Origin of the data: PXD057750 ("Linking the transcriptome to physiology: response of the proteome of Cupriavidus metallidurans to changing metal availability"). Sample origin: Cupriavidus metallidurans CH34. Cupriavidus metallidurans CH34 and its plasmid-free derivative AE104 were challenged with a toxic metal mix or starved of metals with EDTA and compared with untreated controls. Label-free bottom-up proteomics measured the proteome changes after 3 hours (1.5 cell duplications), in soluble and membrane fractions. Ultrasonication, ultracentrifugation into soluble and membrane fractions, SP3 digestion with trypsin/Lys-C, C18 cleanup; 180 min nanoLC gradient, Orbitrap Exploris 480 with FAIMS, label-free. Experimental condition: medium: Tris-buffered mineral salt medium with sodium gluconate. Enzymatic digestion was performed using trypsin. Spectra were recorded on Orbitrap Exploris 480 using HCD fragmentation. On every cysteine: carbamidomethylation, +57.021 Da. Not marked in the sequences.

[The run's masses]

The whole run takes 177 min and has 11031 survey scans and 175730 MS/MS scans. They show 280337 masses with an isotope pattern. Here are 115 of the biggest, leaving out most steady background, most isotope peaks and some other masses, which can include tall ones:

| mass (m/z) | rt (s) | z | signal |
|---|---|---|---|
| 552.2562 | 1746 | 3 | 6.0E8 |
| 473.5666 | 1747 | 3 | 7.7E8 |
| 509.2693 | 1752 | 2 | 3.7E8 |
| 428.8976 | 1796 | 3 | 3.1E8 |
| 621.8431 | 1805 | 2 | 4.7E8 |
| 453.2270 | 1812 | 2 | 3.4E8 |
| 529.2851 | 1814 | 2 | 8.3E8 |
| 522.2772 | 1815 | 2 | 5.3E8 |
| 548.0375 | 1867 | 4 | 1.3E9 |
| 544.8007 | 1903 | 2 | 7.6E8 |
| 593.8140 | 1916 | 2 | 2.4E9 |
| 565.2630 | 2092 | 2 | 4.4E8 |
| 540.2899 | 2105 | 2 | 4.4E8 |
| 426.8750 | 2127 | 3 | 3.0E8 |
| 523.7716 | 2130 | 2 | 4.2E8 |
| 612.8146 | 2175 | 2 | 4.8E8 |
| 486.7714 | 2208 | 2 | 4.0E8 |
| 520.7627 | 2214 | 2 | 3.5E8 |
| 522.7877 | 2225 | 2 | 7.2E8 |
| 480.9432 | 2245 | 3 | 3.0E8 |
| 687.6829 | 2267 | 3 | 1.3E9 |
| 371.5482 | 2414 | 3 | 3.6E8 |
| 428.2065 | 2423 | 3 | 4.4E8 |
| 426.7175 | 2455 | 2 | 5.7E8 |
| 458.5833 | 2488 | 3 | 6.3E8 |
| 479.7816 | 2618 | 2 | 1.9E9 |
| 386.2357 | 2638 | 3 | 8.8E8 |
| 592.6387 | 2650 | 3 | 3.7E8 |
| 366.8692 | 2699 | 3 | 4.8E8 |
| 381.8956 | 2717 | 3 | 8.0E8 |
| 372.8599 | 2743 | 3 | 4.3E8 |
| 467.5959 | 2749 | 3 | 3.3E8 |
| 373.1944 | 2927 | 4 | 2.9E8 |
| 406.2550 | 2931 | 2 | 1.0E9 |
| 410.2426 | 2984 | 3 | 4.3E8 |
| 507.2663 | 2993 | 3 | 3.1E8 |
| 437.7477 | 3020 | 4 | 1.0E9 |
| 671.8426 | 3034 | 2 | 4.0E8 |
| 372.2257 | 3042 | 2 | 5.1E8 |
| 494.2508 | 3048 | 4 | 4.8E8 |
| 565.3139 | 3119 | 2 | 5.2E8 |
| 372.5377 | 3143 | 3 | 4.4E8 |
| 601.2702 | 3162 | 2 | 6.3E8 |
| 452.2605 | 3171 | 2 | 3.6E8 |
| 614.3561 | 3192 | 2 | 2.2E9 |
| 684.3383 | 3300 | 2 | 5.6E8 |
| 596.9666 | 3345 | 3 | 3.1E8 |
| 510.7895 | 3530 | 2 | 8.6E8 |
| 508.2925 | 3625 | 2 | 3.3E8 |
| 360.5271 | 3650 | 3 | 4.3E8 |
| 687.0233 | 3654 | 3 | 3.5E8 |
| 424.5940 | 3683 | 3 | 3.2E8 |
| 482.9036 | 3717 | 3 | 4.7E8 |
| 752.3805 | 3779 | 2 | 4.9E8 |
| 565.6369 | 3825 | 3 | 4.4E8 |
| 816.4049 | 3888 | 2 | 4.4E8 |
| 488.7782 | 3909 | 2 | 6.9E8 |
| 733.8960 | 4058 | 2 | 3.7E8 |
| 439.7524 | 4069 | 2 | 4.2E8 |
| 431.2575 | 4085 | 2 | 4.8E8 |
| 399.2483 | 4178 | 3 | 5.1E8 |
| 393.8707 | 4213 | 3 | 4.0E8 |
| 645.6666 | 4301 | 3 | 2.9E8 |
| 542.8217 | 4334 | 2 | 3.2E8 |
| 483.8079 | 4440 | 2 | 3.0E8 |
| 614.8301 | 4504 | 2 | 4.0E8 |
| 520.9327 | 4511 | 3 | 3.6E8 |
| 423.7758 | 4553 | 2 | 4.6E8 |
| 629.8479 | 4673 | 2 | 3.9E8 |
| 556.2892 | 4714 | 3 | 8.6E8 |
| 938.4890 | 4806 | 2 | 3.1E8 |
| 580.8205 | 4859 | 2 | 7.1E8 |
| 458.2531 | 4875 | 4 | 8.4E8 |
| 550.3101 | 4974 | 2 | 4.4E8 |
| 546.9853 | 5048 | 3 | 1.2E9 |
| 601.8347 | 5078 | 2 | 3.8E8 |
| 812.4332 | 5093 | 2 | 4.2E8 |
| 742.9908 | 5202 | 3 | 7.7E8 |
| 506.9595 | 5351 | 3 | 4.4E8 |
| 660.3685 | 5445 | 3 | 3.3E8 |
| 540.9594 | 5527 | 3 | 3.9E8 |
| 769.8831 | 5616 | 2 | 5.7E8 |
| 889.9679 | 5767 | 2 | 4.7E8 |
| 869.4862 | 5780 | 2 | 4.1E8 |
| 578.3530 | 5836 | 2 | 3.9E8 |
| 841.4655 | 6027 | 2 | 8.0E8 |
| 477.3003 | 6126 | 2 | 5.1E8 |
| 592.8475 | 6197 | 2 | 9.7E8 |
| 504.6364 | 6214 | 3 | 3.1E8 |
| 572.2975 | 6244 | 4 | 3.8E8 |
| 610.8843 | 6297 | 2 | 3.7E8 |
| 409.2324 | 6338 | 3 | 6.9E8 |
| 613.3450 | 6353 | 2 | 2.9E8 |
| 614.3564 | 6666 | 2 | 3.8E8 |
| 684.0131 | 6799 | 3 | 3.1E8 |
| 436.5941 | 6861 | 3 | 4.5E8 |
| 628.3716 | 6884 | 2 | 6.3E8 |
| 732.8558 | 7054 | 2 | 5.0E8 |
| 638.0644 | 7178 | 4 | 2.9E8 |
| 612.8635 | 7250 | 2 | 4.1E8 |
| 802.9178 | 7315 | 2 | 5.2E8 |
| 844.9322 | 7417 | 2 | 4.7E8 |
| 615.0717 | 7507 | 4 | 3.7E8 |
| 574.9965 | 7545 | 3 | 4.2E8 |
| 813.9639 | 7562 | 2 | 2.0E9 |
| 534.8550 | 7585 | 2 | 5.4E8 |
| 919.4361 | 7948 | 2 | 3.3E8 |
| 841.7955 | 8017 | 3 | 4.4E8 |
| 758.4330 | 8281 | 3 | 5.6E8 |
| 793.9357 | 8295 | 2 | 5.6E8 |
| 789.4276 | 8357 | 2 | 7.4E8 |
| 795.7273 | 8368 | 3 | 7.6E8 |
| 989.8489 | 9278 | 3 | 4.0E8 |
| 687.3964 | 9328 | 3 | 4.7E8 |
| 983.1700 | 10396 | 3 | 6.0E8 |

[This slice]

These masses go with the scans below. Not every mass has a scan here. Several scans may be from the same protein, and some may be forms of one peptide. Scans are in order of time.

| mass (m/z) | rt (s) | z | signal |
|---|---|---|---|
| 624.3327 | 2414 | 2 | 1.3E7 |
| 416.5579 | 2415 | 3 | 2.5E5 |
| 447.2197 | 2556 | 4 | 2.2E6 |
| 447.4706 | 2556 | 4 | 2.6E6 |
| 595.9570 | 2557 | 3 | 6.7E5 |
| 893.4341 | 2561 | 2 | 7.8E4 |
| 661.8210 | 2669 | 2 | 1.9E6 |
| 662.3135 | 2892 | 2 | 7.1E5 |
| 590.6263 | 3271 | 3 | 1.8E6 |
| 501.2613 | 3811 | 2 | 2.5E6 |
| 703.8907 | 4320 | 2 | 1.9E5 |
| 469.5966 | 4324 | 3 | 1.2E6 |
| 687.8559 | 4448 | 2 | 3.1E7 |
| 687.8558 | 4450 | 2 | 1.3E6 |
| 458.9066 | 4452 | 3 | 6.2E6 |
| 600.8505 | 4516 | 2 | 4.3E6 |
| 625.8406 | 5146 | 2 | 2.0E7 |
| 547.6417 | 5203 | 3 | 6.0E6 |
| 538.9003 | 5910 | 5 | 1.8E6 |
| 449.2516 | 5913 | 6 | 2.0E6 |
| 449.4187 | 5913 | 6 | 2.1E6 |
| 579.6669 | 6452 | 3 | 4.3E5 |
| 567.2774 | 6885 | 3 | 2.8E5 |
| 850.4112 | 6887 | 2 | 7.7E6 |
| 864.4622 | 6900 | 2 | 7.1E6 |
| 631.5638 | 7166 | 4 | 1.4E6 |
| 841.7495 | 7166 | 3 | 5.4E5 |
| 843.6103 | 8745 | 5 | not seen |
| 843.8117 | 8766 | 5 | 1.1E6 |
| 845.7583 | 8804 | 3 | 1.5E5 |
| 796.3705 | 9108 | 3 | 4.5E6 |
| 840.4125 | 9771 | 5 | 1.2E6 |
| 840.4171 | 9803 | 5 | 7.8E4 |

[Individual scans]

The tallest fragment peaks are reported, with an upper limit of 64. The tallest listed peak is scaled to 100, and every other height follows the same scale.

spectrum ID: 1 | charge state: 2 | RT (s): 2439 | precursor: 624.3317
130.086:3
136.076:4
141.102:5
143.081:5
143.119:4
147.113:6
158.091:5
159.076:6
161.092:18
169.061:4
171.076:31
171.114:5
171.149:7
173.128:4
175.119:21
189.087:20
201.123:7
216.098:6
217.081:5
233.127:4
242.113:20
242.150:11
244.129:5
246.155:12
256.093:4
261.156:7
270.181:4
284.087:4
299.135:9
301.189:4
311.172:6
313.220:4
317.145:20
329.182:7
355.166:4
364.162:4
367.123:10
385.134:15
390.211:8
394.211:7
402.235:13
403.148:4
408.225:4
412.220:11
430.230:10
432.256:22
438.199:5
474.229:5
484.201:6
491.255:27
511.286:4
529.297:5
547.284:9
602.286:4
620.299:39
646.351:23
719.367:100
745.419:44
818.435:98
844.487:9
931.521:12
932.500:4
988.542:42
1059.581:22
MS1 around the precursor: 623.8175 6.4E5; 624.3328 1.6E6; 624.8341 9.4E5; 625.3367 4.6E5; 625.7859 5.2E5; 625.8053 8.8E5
Ions assigned:
143.119  int GL-CO
158.091  y1-NH3
159.076  int SA
161.092  a2
171.076  b2-H2O
171.114  int GL
175.119  y1
189.087  b2
216.098  int SAG
242.113  b3-H2O
242.150  int AGL
246.155  y2
270.181  int GLV
299.135  b4-H2O
317.145  b4
329.182  int SAGL
390.211  y4
402.235  a5
412.220  b5-H2O
430.230  b5
474.229  y5-NH3
491.255  y5
511.286  b6-H2O
529.297  b6
602.286  y6-H2O
620.299  y6
719.367  y7
818.435  y8
931.521  y9
988.542  y10
1059.581  y11
ID: TSAGLVVETGSAR
Assignment confidence: very high, 99%
Source protein: Glutamate synthase [NADPH] large chain (gltB, Q1LI91)
Probably mixed in: EGDTVVVDGTVR (2+), giving b4 403.148, y4 432.256, y5 547.284, y6 646.351, y7 745.419, y8 844.487

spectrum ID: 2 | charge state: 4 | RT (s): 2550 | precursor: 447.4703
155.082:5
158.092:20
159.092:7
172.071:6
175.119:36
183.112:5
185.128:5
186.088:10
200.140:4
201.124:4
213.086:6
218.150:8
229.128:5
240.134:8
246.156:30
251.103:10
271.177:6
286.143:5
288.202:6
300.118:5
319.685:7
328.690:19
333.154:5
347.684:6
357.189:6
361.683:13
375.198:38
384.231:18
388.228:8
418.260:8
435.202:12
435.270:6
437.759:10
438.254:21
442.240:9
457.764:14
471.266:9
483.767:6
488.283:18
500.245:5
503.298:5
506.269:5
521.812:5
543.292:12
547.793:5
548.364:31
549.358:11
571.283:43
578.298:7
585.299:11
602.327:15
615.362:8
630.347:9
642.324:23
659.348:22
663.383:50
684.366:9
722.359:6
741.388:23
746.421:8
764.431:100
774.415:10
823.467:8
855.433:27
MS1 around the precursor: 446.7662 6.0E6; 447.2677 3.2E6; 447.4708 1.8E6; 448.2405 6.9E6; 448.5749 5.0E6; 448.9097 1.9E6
Ions assigned:
159.092  immonium W
200.140  y2-H2O
201.124  y2-NH3
218.150  y2
361.683  b6(2+)
435.202  b7(2+)
585.299  b5
630.347  y6
722.359  b6
ID: IRGEEHM(ox)WTPDSIAK via the M+1 peak
Assignment confidence: moderate, 70%
Not ruled out: other (very low, 30%)
Source protein: Glutamate synthase [NADPH] large chain (gltB, Q1LI91), if the peptide is right

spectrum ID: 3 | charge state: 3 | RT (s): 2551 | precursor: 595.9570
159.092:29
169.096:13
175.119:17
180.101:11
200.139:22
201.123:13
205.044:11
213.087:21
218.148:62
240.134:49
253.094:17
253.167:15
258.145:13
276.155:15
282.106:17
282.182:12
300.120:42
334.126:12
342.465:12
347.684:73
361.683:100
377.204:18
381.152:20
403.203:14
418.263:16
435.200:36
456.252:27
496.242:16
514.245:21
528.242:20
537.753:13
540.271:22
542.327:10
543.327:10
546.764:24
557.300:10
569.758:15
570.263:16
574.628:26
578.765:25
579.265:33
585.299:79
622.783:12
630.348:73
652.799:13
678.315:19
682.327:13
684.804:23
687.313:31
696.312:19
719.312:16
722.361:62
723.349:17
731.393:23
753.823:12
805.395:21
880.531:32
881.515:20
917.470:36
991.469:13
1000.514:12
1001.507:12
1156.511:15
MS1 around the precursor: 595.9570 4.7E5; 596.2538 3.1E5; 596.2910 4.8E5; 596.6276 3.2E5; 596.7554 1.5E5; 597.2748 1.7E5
Ions assigned:
159.092  immonium W
200.139  y2-H2O
201.123  y2-NH3
213.087  int PD
218.148  y2
253.167  b2-NH3
258.145  y5-H2O(2+)
282.106  int PDS-H2O
300.120  int PDS
361.683  b6(2+)
418.263  y4
435.200  b7(2+)
456.252  b4
528.242  b8(2+)
557.300  a5
569.758  b9-H2O(2+)
570.263  b9-H2O(2+)+i
574.628  precursor-CH4SO(3+)
578.765  b9(2+)
579.265  b9(2+)+i
585.299  b5
630.348  y6
684.804  b11(2+)
719.312  b12-H2O(2+)
722.361  b6
731.393  y7
805.395  b7-CH4SO
917.470  y8
991.469  b8-CH4SO
1000.514  y9-CH4SO
1156.511  b9
ID: IRGEEHM(ox)WTPDSIAK
Assignment confidence: very high, 99%
Source protein: Glutamate synthase [NADPH] large chain (gltB, Q1LI91)

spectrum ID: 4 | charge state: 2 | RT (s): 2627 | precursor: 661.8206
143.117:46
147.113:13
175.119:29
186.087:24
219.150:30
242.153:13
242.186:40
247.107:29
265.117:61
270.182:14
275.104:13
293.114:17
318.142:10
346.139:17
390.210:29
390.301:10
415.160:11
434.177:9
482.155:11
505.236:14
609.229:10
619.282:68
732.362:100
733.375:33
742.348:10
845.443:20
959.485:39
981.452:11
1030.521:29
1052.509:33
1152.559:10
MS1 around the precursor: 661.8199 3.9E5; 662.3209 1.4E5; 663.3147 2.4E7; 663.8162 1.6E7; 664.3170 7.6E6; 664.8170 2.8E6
Ions assigned:
175.119  y1
186.087  int AN
265.117  a2
275.104  b2-H2O
293.114  b2
346.139  b3-H2O
390.210  y3
505.236  y4
619.282  y5
732.362  y6
845.443  y7
959.485  y8
1030.521  y9
ID: EYANIINDQSR
Assignment confidence: very high, 99%
Source protein: Glutamate synthase [NADPH] large chain (gltB, Q1LI91)

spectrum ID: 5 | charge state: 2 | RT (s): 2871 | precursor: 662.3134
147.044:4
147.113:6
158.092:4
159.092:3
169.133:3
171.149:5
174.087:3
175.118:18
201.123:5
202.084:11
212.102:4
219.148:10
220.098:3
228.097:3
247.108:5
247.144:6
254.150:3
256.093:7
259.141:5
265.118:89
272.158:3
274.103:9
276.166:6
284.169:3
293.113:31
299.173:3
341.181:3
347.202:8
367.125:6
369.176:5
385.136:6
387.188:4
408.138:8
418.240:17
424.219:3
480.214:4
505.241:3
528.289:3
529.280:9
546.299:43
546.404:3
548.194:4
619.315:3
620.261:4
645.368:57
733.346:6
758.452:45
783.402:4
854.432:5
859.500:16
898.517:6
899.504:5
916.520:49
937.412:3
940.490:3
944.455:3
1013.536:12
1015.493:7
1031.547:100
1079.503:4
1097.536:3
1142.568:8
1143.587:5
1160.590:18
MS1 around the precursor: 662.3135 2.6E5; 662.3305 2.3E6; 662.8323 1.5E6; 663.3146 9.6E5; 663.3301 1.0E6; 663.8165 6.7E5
Ions assigned:
158.092  y1-NH3
175.118  y1
265.118  a2
293.113  b2
299.173  int ANI
620.261  y5
733.346  y6
ID: EYANIIN(deam)DQSR
Assignment confidence: very low, 30%
Not ruled out: other (moderate, 70%)
Source protein: Glutamate synthase [NADPH] large chain (gltB, Q1LI91), if the peptide is right

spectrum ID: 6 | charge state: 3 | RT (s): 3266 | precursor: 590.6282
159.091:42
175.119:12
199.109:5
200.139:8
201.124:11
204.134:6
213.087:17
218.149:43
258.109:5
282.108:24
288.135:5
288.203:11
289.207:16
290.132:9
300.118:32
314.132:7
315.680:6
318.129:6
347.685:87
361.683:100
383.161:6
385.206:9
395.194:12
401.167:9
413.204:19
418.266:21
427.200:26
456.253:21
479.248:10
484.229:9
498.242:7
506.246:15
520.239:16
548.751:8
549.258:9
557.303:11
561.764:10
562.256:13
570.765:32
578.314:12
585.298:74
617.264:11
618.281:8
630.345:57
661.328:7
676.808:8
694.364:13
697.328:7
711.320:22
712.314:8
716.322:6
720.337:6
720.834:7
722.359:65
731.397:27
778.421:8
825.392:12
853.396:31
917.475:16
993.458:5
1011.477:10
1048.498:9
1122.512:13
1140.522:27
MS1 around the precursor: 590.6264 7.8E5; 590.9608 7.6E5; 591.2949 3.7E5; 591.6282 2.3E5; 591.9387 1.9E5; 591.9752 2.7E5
Against scan 3, the neutral mass is about 15.99 Da lighter. Shared peaks include scan 3's b5, b6, b6(2+), y2, y4, y6, y7 and y8. Moved by the same mass, divided by the ion's charge: scan 3's b7(2+) to 427.200, b8(2+) to 520.239, b9 to 1140.522, b9(2+) to 570.765, b11(2+) to 676.808.
Ions assigned:
159.091  immonium W
199.109  int TP
200.139  y2-H2O
201.124  y2-NH3
213.087  int PD
218.149  y2
282.108  int PDS-H2O
288.135  int WT
290.132  int MW-CO
300.118  int PDS
314.132  int TPD
315.680  y6(2+)
318.129  int MW
361.683  b6(2+)
401.167  int TPDS
413.204  int PDSI
418.266  y4
427.200  b7(2+)
456.253  b4
520.239  b8(2+)
557.303  a5
561.764  b9-H2O(2+)
562.256  b9-NH3(2+)
570.765  b9(2+)
585.298  b5
630.345  y6
676.808  b11(2+)
694.364  a6
711.320  b12-H2O(2+)
722.359  b6
731.397  y7
853.396  b7
917.475  y8
1048.498  y9
1122.512  b9-H2O
1140.522  b9
ID: IRGEEHMWTPDSIAK
Assignment confidence: very high, 99%
Source protein: Glutamate synthase [NADPH] large chain (gltB, Q1LI91)

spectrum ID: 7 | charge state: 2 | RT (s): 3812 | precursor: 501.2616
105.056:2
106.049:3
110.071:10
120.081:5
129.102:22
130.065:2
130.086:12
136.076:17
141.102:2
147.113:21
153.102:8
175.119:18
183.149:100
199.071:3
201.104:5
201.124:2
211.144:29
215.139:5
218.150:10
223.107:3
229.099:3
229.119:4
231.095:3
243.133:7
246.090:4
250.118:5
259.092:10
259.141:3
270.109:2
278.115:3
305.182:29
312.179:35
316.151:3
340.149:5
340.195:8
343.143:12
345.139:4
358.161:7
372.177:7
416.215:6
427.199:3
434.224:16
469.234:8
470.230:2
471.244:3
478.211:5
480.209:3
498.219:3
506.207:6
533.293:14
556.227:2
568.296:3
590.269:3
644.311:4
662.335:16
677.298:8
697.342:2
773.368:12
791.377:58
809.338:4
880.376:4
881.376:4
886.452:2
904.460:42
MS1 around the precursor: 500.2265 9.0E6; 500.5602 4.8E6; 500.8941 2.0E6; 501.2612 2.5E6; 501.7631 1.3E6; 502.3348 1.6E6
Ions assigned:
129.102  y1-H2O
130.086  y1-NH3
147.113  y1
183.149  a2
201.124  y2-NH3
211.144  b2
215.139  int LE-CO
218.150  y2
229.119  int EV
231.095  int EE-CO
243.133  int LE
259.092  int EE
305.182  y3
316.151  int VES
340.149  int EEV-H2O
358.161  int EEV
372.177  int LEE
416.215  y4-H2O
434.224  y4
469.234  b4
471.244  int LEEV
533.293  y5
568.296  b5
662.335  y6
697.342  b6
773.368  y7-H2O
791.377  y7
886.452  y8-H2O
904.460  y8
ID: PLEEVESAK
Assignment confidence: very high, 99%
Source protein: Glutamate synthase [NADPH] large chain (gltB, Q1LI91)

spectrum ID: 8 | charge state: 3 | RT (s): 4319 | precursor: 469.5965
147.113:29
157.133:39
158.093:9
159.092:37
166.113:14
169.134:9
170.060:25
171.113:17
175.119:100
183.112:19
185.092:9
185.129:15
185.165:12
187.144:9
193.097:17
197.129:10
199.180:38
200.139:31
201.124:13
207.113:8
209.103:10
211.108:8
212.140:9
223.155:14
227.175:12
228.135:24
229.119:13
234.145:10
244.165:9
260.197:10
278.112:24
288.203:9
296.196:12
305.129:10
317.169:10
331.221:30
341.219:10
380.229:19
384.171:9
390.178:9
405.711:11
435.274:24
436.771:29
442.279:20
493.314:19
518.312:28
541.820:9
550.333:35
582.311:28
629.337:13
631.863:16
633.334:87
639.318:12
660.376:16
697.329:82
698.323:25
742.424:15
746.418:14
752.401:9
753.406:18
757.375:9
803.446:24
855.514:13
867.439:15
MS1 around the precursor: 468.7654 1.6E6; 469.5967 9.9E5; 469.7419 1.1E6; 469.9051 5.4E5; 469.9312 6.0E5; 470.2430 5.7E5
Ions assigned:
158.093  y1-NH3
166.113  y2(2+)
175.119  y1
331.221  y2
341.219  int NIL
380.229  y6(2+)
436.771  y7(2+)
493.314  y8(2+)
541.820  y9-NH3(2+)
550.333  y9(2+)
629.337  y5-NH3
631.863  y10(2+)
660.376  y11(2+)
742.424  y6-NH3
855.514  y7-NH3
ID: SGYNILIVTDRR
Assignment confidence: very high, 99%
Source protein: Glutamate synthase [NADPH] large chain (gltB, Q1LI91)

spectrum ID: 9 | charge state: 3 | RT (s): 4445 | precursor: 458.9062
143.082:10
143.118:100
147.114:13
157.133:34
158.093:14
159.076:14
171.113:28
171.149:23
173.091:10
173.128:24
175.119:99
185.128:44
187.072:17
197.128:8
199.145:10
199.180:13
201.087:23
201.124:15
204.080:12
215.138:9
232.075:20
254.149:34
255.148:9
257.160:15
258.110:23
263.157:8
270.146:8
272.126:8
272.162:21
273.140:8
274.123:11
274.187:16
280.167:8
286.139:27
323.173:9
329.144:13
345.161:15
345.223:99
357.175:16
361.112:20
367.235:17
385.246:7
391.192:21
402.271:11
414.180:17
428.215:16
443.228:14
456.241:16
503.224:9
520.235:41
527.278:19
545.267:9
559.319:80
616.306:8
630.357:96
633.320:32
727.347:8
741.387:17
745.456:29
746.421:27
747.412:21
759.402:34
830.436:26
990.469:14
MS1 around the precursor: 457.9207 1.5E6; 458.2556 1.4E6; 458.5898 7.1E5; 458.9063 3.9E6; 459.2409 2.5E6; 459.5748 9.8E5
Ions assigned:
143.118  int AV-CO
157.133  a2
158.093  y1-NH3
159.076  int AS
171.113  int AV
173.091  int AE-CO
173.128  int SL-CO
175.119  y1
185.128  b2
187.072  int DA
201.087  int AE
201.124  int SL
204.080  int CA-CO
232.075  int CA
254.149  b3-H2O
257.160  y2-NH3
272.126  int AEA
272.162  b3
274.123  int LC
274.187  y2
280.167  y5(2+)
286.139  int AVD
345.161  int LCA
345.223  y3
357.175  int AVDA
367.235  b4-H2O
385.246  b4
443.228  y4-NH3
545.267  b5
559.319  y5
616.306  b6
630.357  y6
727.347  b7-H2O
741.387  y7-H2O
759.402  y7
830.436  y8
990.469  y9
ID: LASLCAEAVDAVR
Assignment confidence: very high, 99%
Source protein: Glutamate synthase [NADPH] large chain (gltB, Q1LI91)

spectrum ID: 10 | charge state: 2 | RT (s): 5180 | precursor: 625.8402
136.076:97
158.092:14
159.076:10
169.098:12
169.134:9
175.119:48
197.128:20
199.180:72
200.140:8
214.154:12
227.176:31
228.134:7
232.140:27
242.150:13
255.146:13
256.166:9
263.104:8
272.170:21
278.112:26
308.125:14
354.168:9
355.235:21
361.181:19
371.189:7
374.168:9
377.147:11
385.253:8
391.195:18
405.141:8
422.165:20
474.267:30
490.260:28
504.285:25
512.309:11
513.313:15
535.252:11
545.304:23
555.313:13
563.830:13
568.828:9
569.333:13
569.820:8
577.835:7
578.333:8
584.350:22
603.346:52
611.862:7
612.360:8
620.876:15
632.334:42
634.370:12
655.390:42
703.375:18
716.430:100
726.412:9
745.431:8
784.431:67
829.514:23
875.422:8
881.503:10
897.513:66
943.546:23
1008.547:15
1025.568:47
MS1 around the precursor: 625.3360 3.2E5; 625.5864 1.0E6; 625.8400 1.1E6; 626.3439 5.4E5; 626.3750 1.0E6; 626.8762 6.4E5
Ions assigned:
136.076  immonium Y
158.092  y1-NH3
175.119  y1
308.125  b3
374.168  y3-NH3
391.195  y3
405.141  b4-NH3
422.165  b4
490.260  y4
504.285  int YNIL
535.252  b5
545.304  y9-NH3(2+)
603.346  y5
716.430  y6
829.514  y7
943.546  y8
ID: SGYNILIVTDR
Assignment confidence: very high, 99%
Source protein: Glutamate synthase [NADPH] large chain (gltB, Q1LI91)
Probably mixed in: LIQLEAAQLPR (2+), giving b2 227.176, y2 272.170, b3 355.235, y3 385.253, y4 513.313, y5 584.350, y6 655.390, y7 784.431, y8 897.513, y9 1025.568

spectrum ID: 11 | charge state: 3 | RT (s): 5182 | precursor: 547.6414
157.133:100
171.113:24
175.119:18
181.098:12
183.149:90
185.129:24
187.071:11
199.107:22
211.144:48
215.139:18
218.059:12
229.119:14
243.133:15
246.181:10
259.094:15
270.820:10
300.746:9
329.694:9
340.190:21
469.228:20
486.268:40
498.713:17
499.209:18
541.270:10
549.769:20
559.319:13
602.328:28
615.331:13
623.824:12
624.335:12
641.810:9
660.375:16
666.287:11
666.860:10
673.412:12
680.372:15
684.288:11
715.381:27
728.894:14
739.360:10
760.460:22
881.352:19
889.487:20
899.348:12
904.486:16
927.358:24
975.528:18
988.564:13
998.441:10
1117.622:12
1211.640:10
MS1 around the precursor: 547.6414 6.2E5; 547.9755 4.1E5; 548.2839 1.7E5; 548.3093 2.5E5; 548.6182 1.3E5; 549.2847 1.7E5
Ions assigned:
157.133  a2
185.129  b2
246.181  y2
469.228  int PLEE
486.268  y9-NH3(2+)
559.319  y10(2+)
623.824  y11(2+)
673.412  y6
680.372  y12(2+)
728.894  y13(2+)
760.460  y7
889.487  y8
988.564  y9
1117.622  y10
ID: AIPLEEVESAKDIVK
Assignment confidence: very high, 99%
Source protein: Glutamate synthase [NADPH] large chain (gltB, Q1LI91)

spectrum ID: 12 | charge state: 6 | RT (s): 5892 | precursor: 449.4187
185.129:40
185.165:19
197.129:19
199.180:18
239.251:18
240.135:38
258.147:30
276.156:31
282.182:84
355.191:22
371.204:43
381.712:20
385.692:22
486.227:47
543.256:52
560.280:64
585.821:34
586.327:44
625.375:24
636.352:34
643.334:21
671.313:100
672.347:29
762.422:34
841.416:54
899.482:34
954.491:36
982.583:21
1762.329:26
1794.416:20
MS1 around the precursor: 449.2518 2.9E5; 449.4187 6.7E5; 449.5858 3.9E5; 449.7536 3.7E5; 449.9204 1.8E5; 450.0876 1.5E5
Ions assigned:
185.129  int AI
258.147  y2-H2O
276.156  y2
282.182  int AIP
371.204  b3
381.712  y6(2+)
385.692  b7(2+)
486.227  b4
543.256  b5
585.821  y10(2+)
586.327  y10(2+)+i
625.375  y5
636.352  y11(2+)
671.313  b6
762.422  y6
841.416  b8
899.482  y7
954.491  b9
ID: RVDDGQVAIPALLATSAIHHHLVEK via the M+1 peak
Assignment confidence: very high, 99%
Source protein: Glutamate synthase [NADPH] large chain (gltB, Q1LI91)

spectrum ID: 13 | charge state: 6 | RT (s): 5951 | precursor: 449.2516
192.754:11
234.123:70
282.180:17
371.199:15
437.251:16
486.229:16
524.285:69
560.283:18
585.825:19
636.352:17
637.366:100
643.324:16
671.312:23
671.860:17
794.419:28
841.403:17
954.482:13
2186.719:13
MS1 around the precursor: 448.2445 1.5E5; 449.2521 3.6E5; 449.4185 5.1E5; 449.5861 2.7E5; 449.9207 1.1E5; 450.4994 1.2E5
Ions assigned:
282.180  int AIP
371.199  b3
486.229  b4
585.825  y10(2+)
636.352  y11(2+)
671.312  b6
671.860  y12(2+)
841.403  b8
954.482  b9
ID: RVDDGQVAIPALLATSAIHHHLVEK
Assignment confidence: high, 90%
Source protein: Glutamate synthase [NADPH] large chain (gltB, Q1LI91)

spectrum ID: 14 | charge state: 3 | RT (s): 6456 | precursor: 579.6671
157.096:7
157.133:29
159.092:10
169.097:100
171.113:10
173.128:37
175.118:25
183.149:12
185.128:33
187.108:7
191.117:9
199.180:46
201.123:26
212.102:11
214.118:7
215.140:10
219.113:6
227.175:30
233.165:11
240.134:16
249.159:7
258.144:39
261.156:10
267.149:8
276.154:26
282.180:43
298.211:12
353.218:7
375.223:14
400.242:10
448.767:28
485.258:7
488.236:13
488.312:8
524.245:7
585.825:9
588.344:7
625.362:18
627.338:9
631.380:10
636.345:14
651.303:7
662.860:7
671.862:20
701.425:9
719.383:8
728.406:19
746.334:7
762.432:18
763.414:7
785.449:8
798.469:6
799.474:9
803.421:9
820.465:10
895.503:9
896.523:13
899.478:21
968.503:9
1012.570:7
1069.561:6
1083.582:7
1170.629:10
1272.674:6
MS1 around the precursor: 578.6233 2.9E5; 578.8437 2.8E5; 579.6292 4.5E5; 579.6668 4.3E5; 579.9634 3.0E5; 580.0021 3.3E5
Compared with scan 13, the neutral mass is about 953.49 Da lighter. Recurring here: that scan's y10(2+), y11(2+) and y12(2+).
Ions assigned:
169.097  b2
258.144  y2-H2O
276.154  y2
282.180  b3
298.211  int ALL
375.223  y3
488.312  y4
585.825  y10(2+)
625.362  y5
627.338  y11-H2O(2+)
636.345  y11(2+)
662.860  y12-H2O(2+)
671.862  y12(2+)
728.406  y13(2+)
762.432  y6
820.465  y15(2+)
899.478  y7
1012.570  y8
1170.629  y10
ID: PALLATSAIHHHLVEK
Assignment confidence: very high, 99%
Source protein: Glutamate synthase [NADPH] large chain (gltB, Q1LI91)

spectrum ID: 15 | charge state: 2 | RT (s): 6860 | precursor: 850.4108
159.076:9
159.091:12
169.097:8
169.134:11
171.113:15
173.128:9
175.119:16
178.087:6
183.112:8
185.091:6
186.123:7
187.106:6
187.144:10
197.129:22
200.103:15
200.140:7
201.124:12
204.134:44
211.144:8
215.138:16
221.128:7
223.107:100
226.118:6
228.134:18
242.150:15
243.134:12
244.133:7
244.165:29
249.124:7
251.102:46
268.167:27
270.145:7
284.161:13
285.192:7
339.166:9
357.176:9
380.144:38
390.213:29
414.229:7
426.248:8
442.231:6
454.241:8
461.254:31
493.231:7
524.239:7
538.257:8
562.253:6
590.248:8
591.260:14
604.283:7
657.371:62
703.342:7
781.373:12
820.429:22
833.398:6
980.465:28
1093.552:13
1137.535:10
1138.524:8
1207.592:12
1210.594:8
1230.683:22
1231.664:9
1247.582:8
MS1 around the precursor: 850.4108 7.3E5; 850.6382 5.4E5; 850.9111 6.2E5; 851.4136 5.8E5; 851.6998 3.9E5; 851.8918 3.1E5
Ions assigned:
159.091  immonium W
169.134  int PV-CO
171.113  int VA
186.123  y2-H2O
187.106  y2-NH3
197.129  int PV
200.140  int LN-CO
204.134  y2
215.138  int EL-CO
223.107  a2
228.134  int LN
243.134  int EL
251.102  b2
268.167  int PVA
339.166  int ELN-H2O
357.176  int ELN
380.144  b3
390.213  y3
454.241  int PVAW
461.254  y4
493.231  b4
590.248  b5-NH3
657.371  y6
820.429  y7
980.465  y8
1093.552  y9
1207.592  y10
ID: SYELNICYPVAWGK
Assignment confidence: very high, 99%
Source protein: Glutamate synthase [NADPH] large chain (gltB, Q1LI91)

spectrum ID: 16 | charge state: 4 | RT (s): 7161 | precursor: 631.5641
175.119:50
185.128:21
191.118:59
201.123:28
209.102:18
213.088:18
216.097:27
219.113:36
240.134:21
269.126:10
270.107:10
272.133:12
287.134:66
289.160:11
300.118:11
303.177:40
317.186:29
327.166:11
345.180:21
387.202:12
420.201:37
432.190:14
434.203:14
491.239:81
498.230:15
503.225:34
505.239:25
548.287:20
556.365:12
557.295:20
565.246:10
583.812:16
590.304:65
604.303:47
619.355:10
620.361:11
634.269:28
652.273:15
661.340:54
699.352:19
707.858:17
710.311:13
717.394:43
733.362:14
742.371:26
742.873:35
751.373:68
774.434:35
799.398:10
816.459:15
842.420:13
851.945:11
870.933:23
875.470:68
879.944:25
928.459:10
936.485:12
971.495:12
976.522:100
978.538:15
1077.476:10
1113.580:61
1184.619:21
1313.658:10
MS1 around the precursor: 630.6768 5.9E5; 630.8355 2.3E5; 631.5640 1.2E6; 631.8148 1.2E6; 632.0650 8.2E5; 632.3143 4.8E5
Ions assigned:
175.119  y1
185.128  int LA
191.118  a2
201.123  int SL
209.102  int AH
216.097  int ASG
219.113  b2
272.133  y2-NH3
287.134  int ASGA
289.160  y2
420.201  y3
434.203  b5
491.239  y4
548.287  y10-H2O(2+)
557.295  y10(2+)
565.246  b6
583.812  y11-H2O(2+)
590.304  y5
634.269  b7-H2O
652.273  b7
661.340  y6
699.352  y13-NH3(2+)
707.858  y13(2+)
742.371  y14-H2O(2+)
742.873  y14-H2O(2+)+i
751.373  y14(2+)
774.434  y7
799.398  y15-NH3(2+)
842.420  y16-H2O(2+)
870.933  y17-H2O(2+)
875.470  y8
879.944  y17(2+)
936.485  y18(2+)
971.495  y19-NH3(2+)
976.522  y9
1113.580  y10
1184.619  y11
1313.658  y12
ID: FASGAMSLGSISTEAHTTLAVAMNR
Assignment confidence: very high, 99%
Source protein: Glutamate synthase [NADPH] large chain (gltB, Q1LI91)

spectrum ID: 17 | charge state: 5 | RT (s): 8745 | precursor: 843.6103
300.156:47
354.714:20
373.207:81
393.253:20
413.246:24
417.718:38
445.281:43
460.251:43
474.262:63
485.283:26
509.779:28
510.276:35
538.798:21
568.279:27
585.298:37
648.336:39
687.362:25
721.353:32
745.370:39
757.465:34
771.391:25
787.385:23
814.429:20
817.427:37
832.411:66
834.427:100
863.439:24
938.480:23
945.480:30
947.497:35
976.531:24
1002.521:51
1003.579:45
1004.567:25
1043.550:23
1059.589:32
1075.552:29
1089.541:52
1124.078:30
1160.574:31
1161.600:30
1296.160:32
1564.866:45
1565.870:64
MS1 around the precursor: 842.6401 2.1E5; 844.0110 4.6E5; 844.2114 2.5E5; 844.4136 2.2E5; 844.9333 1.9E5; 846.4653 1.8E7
Ions assigned:
300.156  int EAV
373.207  y3
417.718  b7(2+)
445.281  int FALL
474.262  b8(2+)
509.779  b9(2+)
510.276  b9(2+)+i
648.336  b12(2+)
721.353  b6
745.370  y7
832.411  y8
834.427  b7
945.480  y9
947.497  b8
1002.521  y10
1075.552  b10
1089.541  y11
1124.078  b21(2+)
1160.574  y12
ID: EVHHFALLAGYGAEAVHPYLAMETLADM(ox)ASGLSGDLSPEK
Assignment confidence: low, 50%
Not ruled out: EVHHFALLAGYGAEAVHPYLAM(ox)ETLADMASGLSGDLSPEK (very low, 35%)
Source protein: Glutamate synthase [NADPH] large chain (gltB, Q1LI91)

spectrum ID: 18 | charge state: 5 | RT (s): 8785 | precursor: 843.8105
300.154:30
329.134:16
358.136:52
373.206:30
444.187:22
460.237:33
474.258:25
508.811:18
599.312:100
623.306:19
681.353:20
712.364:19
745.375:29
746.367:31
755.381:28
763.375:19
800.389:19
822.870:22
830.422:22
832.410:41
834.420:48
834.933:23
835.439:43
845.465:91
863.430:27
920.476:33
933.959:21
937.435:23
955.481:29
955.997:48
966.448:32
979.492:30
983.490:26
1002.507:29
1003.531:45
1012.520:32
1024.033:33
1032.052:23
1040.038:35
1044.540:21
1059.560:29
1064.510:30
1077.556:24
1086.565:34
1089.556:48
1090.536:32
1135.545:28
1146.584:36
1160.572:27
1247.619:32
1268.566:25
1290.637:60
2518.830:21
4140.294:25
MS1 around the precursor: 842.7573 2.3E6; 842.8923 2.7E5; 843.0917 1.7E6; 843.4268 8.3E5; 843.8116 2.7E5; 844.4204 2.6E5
Ions assigned:
373.206  y3
460.237  y4
474.258  b8(2+)
745.375  y7
832.410  y8
834.420  b7
1002.507  y10
1089.556  y11
1090.536  b31(3+)
1160.572  y12
ID: EVHHFALLAGYGAEAVHPYLAMETLADM(ox)ASGLSGDLSPEK via the M+1 peak
Assignment confidence: low, 45%
Not ruled out: EVHHFALLAGYGAEAVHPYLAM(ox)ETLADMASGLSGDLSPEK via the M+1 peak (low, 40%); other (very low, 15%)
Source protein: Glutamate synthase [NADPH] large chain (gltB, Q1LI91)

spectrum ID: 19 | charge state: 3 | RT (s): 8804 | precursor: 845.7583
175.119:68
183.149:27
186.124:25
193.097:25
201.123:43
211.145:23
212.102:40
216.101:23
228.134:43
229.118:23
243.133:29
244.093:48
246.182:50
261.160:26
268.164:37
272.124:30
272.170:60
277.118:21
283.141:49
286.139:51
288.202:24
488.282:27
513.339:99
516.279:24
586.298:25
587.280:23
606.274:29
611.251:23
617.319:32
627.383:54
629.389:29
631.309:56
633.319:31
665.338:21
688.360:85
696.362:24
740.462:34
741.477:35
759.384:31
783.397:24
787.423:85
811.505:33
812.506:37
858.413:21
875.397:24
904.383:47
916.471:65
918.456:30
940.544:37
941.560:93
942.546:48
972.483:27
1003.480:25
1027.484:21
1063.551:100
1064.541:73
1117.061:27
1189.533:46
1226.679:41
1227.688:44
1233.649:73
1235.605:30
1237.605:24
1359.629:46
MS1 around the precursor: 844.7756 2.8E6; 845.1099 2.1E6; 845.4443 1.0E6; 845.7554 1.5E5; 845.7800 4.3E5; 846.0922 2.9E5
Ions assigned:
175.119  y1
228.134  int GIG
283.141  a2
286.139  int TPS
288.202  y2
488.282  y4
606.274  b5
617.319  y5
688.360  y6
787.423  y7
904.383  b8
916.471  y8
1003.480  b9
1063.551  y9
1189.533  b11
1233.649  y11
1359.629  b13
ID: YFHGTPSNVEGIGIFEVAEEALR
Assignment confidence: very high, 99%
Source protein: Glutamate synthase [NADPH] large chain (gltB, Q1LI91)
Probably mixed in: ENPGTFIDIGYVGDIEAINPAVVK (3+), giving b2 244.093, y2 246.182, y5 513.339, y6 627.383, y7 740.462, y8 811.505, y9 940.544

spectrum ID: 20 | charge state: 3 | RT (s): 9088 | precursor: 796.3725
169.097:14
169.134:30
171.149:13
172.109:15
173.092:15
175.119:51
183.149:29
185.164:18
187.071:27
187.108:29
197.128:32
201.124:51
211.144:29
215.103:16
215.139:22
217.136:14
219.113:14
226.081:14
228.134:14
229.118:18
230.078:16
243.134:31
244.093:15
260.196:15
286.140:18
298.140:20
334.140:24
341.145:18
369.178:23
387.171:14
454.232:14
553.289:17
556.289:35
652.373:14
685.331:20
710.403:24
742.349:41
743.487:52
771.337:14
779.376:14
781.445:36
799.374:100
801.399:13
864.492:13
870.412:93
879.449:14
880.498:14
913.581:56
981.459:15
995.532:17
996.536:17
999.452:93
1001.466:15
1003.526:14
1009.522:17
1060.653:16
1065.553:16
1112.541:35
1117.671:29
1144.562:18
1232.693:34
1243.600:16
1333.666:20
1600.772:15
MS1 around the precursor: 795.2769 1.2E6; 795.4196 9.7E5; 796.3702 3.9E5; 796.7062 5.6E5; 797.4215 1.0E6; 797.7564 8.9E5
Ions assigned:
175.119  y1
187.071  b2
226.081  int GGE-H2O
244.093  int GGE
334.140  b3
556.289  y4
685.331  y5
742.349  y6
771.337  b8-NH3
799.374  y7
870.412  y8
999.452  y9
1112.541  y10
ID: DAFGSNPVLENMLEAGGEYAFR
Assignment confidence: very high, 99%
Source protein: Glutamate synthase [NADPH] large chain (gltB, Q1LI91)

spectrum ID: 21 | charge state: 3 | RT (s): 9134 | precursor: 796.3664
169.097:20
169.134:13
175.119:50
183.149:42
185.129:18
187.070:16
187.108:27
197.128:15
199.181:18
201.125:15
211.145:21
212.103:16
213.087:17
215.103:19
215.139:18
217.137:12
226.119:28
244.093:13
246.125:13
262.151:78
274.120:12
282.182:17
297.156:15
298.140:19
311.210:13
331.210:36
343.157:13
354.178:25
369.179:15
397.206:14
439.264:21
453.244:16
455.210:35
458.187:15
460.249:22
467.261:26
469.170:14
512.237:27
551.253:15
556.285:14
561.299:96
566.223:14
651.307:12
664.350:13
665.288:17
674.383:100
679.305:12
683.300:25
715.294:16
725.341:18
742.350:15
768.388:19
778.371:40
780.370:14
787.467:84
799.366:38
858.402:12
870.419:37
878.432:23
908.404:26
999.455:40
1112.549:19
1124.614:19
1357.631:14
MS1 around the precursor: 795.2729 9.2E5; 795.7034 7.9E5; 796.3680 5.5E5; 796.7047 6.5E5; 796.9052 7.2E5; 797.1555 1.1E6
Same precursor as scan 20. Shared peaks include that scan's b2, y1, y4, y6, y7, y8, y9 and y10.
Ions assigned:
175.119  y1
187.070  b2
556.285  y4
679.305  y12(2+)
742.350  y6
799.366  y7
870.419  y8
999.455  y9
1112.549  y10
1357.631  y12
ID: DAFGSNPVLENMLEAGGEYAFR
Assignment confidence: high, 90%
Source protein: Glutamate synthase [NADPH] large chain (gltB, Q1LI91)
Probably mixed in: AGVPLEDMEFWQFHPTGVAGAGVLITEGVR (4+), giving y3 331.210, y4 460.249, y5 561.299, y6 674.383, y7 787.467

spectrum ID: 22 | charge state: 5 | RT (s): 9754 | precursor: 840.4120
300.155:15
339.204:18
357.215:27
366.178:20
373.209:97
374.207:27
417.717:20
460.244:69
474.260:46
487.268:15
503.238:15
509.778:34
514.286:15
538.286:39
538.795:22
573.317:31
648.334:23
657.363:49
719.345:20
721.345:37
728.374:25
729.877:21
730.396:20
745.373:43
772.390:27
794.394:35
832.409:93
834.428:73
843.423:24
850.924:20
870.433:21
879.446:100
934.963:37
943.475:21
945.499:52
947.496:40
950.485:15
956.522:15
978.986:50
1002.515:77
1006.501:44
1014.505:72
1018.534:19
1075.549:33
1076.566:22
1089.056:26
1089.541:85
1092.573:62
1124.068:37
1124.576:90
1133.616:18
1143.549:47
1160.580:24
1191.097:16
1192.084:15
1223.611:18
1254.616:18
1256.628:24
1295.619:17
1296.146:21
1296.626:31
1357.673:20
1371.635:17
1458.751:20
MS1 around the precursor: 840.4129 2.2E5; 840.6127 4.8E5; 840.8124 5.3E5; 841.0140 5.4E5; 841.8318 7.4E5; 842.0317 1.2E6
Ions assigned:
300.155  int EAV
366.178  b3
373.209  y3
374.207  int PYL
417.717  b7(2+)
460.244  y4
474.260  b8(2+)
503.238  b4
509.778  b9(2+)
538.286  b10(2+)
573.317  y5
648.334  b12(2+)
721.345  b6
745.373  y7
832.409  y8
834.428  b7
945.499  y9
947.496  b8
950.485  b18(2+)
1002.515  y10
1018.534  b9
1089.541  y11
1124.068  b21(2+)
1124.576  b21(2+)+i
1143.549  y12-NH3
1160.580  y12
1295.619  b24-H2O(2+)
ID: EVHHFALLAGYGAEAVHPYLAMETLADMASGLSGDLSPEK
Assignment confidence: high, 90%
Source protein: Glutamate synthase [NADPH] large chain (gltB, Q1LI91)

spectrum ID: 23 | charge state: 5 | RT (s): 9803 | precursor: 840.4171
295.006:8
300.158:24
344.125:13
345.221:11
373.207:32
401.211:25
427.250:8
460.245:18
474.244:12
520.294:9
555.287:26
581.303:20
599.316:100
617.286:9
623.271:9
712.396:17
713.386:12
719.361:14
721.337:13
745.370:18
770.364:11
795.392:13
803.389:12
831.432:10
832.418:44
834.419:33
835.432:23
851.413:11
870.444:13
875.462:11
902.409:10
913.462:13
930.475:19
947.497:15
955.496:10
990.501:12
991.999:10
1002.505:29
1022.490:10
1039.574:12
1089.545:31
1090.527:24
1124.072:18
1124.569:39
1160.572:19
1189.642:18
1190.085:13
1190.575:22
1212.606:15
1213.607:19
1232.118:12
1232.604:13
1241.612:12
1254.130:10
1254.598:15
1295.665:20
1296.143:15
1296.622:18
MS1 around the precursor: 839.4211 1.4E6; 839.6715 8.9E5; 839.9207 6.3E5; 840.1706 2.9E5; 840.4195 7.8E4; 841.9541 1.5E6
Same precursor as scan 22. Shared peaks include that scan's b21(2+), y3, y4, y7, y8, y10, y11 and y12.
Ions assigned:
300.158  int EAV
373.207  y3
460.245  y4
721.337  b6
745.370  y7
832.418  y8
834.419  b7
902.409  y18-NH3(2+)
947.497  b8
1002.505  y10
1089.545  y11
1124.072  b21(2+)
1124.569  b21(2+)+i
1160.572  y12
1232.604  y36(3+)
1254.130  b23(2+)
1295.665  b12
ID: EVHHFALLAGYGAEAVHPYLAMETLADMASGLSGDLSPEK
Assignment confidence: high, 90%
Source protein: Glutamate synthase [NADPH] large chain (gltB, Q1LI91)

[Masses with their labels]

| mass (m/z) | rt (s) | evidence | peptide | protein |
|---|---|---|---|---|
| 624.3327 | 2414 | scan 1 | TSAGLVVETGSAR | gltB |
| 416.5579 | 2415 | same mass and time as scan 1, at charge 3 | TSAGLVVETGSAR | gltB |
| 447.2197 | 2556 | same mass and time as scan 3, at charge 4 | IRGEEHM(ox)WTPDSIAK | gltB |
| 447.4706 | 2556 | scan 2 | IRGEEHM(ox)WTPDSIAK via the M+1 peak (uncertain) | gltB, if the peptide is right |
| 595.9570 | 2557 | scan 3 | IRGEEHM(ox)WTPDSIAK | gltB |
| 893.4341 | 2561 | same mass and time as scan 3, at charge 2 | IRGEEHM(ox)WTPDSIAK | gltB |
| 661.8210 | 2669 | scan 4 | EYANIINDQSR | gltB |
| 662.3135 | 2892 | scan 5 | EYANIIN(deam)DQSR (only a guess) | gltB, if the peptide is right |
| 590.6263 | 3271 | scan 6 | IRGEEHMWTPDSIAK | gltB |
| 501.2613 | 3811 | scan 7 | PLEEVESAK | gltB |
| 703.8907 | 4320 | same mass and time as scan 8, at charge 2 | SGYNILIVTDRR | gltB |
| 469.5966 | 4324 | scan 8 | SGYNILIVTDRR | gltB |
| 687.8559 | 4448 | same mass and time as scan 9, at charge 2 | LASLCAEAVDAVR | gltB |
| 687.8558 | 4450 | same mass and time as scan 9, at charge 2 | LASLCAEAVDAVR | gltB |
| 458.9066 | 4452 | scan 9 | LASLCAEAVDAVR | gltB |
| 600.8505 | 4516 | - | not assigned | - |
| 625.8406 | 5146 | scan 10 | SGYNILIVTDR | gltB |
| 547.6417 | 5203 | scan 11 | AIPLEEVESAKDIVK | gltB |
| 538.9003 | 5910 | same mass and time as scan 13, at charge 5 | RVDDGQVAIPALLATSAIHHHLVEK | gltB |
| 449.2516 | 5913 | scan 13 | RVDDGQVAIPALLATSAIHHHLVEK | gltB |
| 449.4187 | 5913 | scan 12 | RVDDGQVAIPALLATSAIHHHLVEK via the M+1 peak | gltB |
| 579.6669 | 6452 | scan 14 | PALLATSAIHHHLVEK | gltB |
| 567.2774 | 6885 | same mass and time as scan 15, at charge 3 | SYELNICYPVAWGK | gltB |
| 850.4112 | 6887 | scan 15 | SYELNICYPVAWGK | gltB |
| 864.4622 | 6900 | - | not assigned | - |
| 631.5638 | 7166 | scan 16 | FASGAMSLGSISTEAHTTLAVAMNR | gltB |
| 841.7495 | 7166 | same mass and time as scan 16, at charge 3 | FASGAMSLGSISTEAHTTLAVAMNR | gltB |
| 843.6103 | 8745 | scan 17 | EVHHFALLAGYGAEAVHPYLAMETLADM(ox)ASGLSGDLSPEK (site uncertain) | gltB |
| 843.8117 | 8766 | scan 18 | EVHHFALLAGYGAEAVHPYLAMETLADM(ox)ASGLSGDLSPEK via the M+1 peak (site uncertain) | gltB |
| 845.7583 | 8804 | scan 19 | YFHGTPSNVEGIGIFEVAEEALR | gltB |
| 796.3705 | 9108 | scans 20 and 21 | DAFGSNPVLENMLEAGGEYAFR | gltB |
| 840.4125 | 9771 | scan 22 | EVHHFALLAGYGAEAVHPYLAMETLADMASGLSGDLSPEK | gltB |
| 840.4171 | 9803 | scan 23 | EVHHFALLAGYGAEAVHPYLAMETLADMASGLSGDLSPEK | gltB |

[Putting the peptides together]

- Scans 1, 3, 4, 6, 7, 8, 9, 10, 11, 12, 13, 14, 15, 16, 17, 18, 19, 20, 21, 22 and 23: 15 peptides of Glutamate synthase [NADPH] large chain (gltB, Q1LI91). These scans cover residues 649-662, 669-717, 721-773, 820-842, 846-882, 901-911, 929-943 and 945-969 of its 1631 residues. Scans 2 and 5 may belong here too.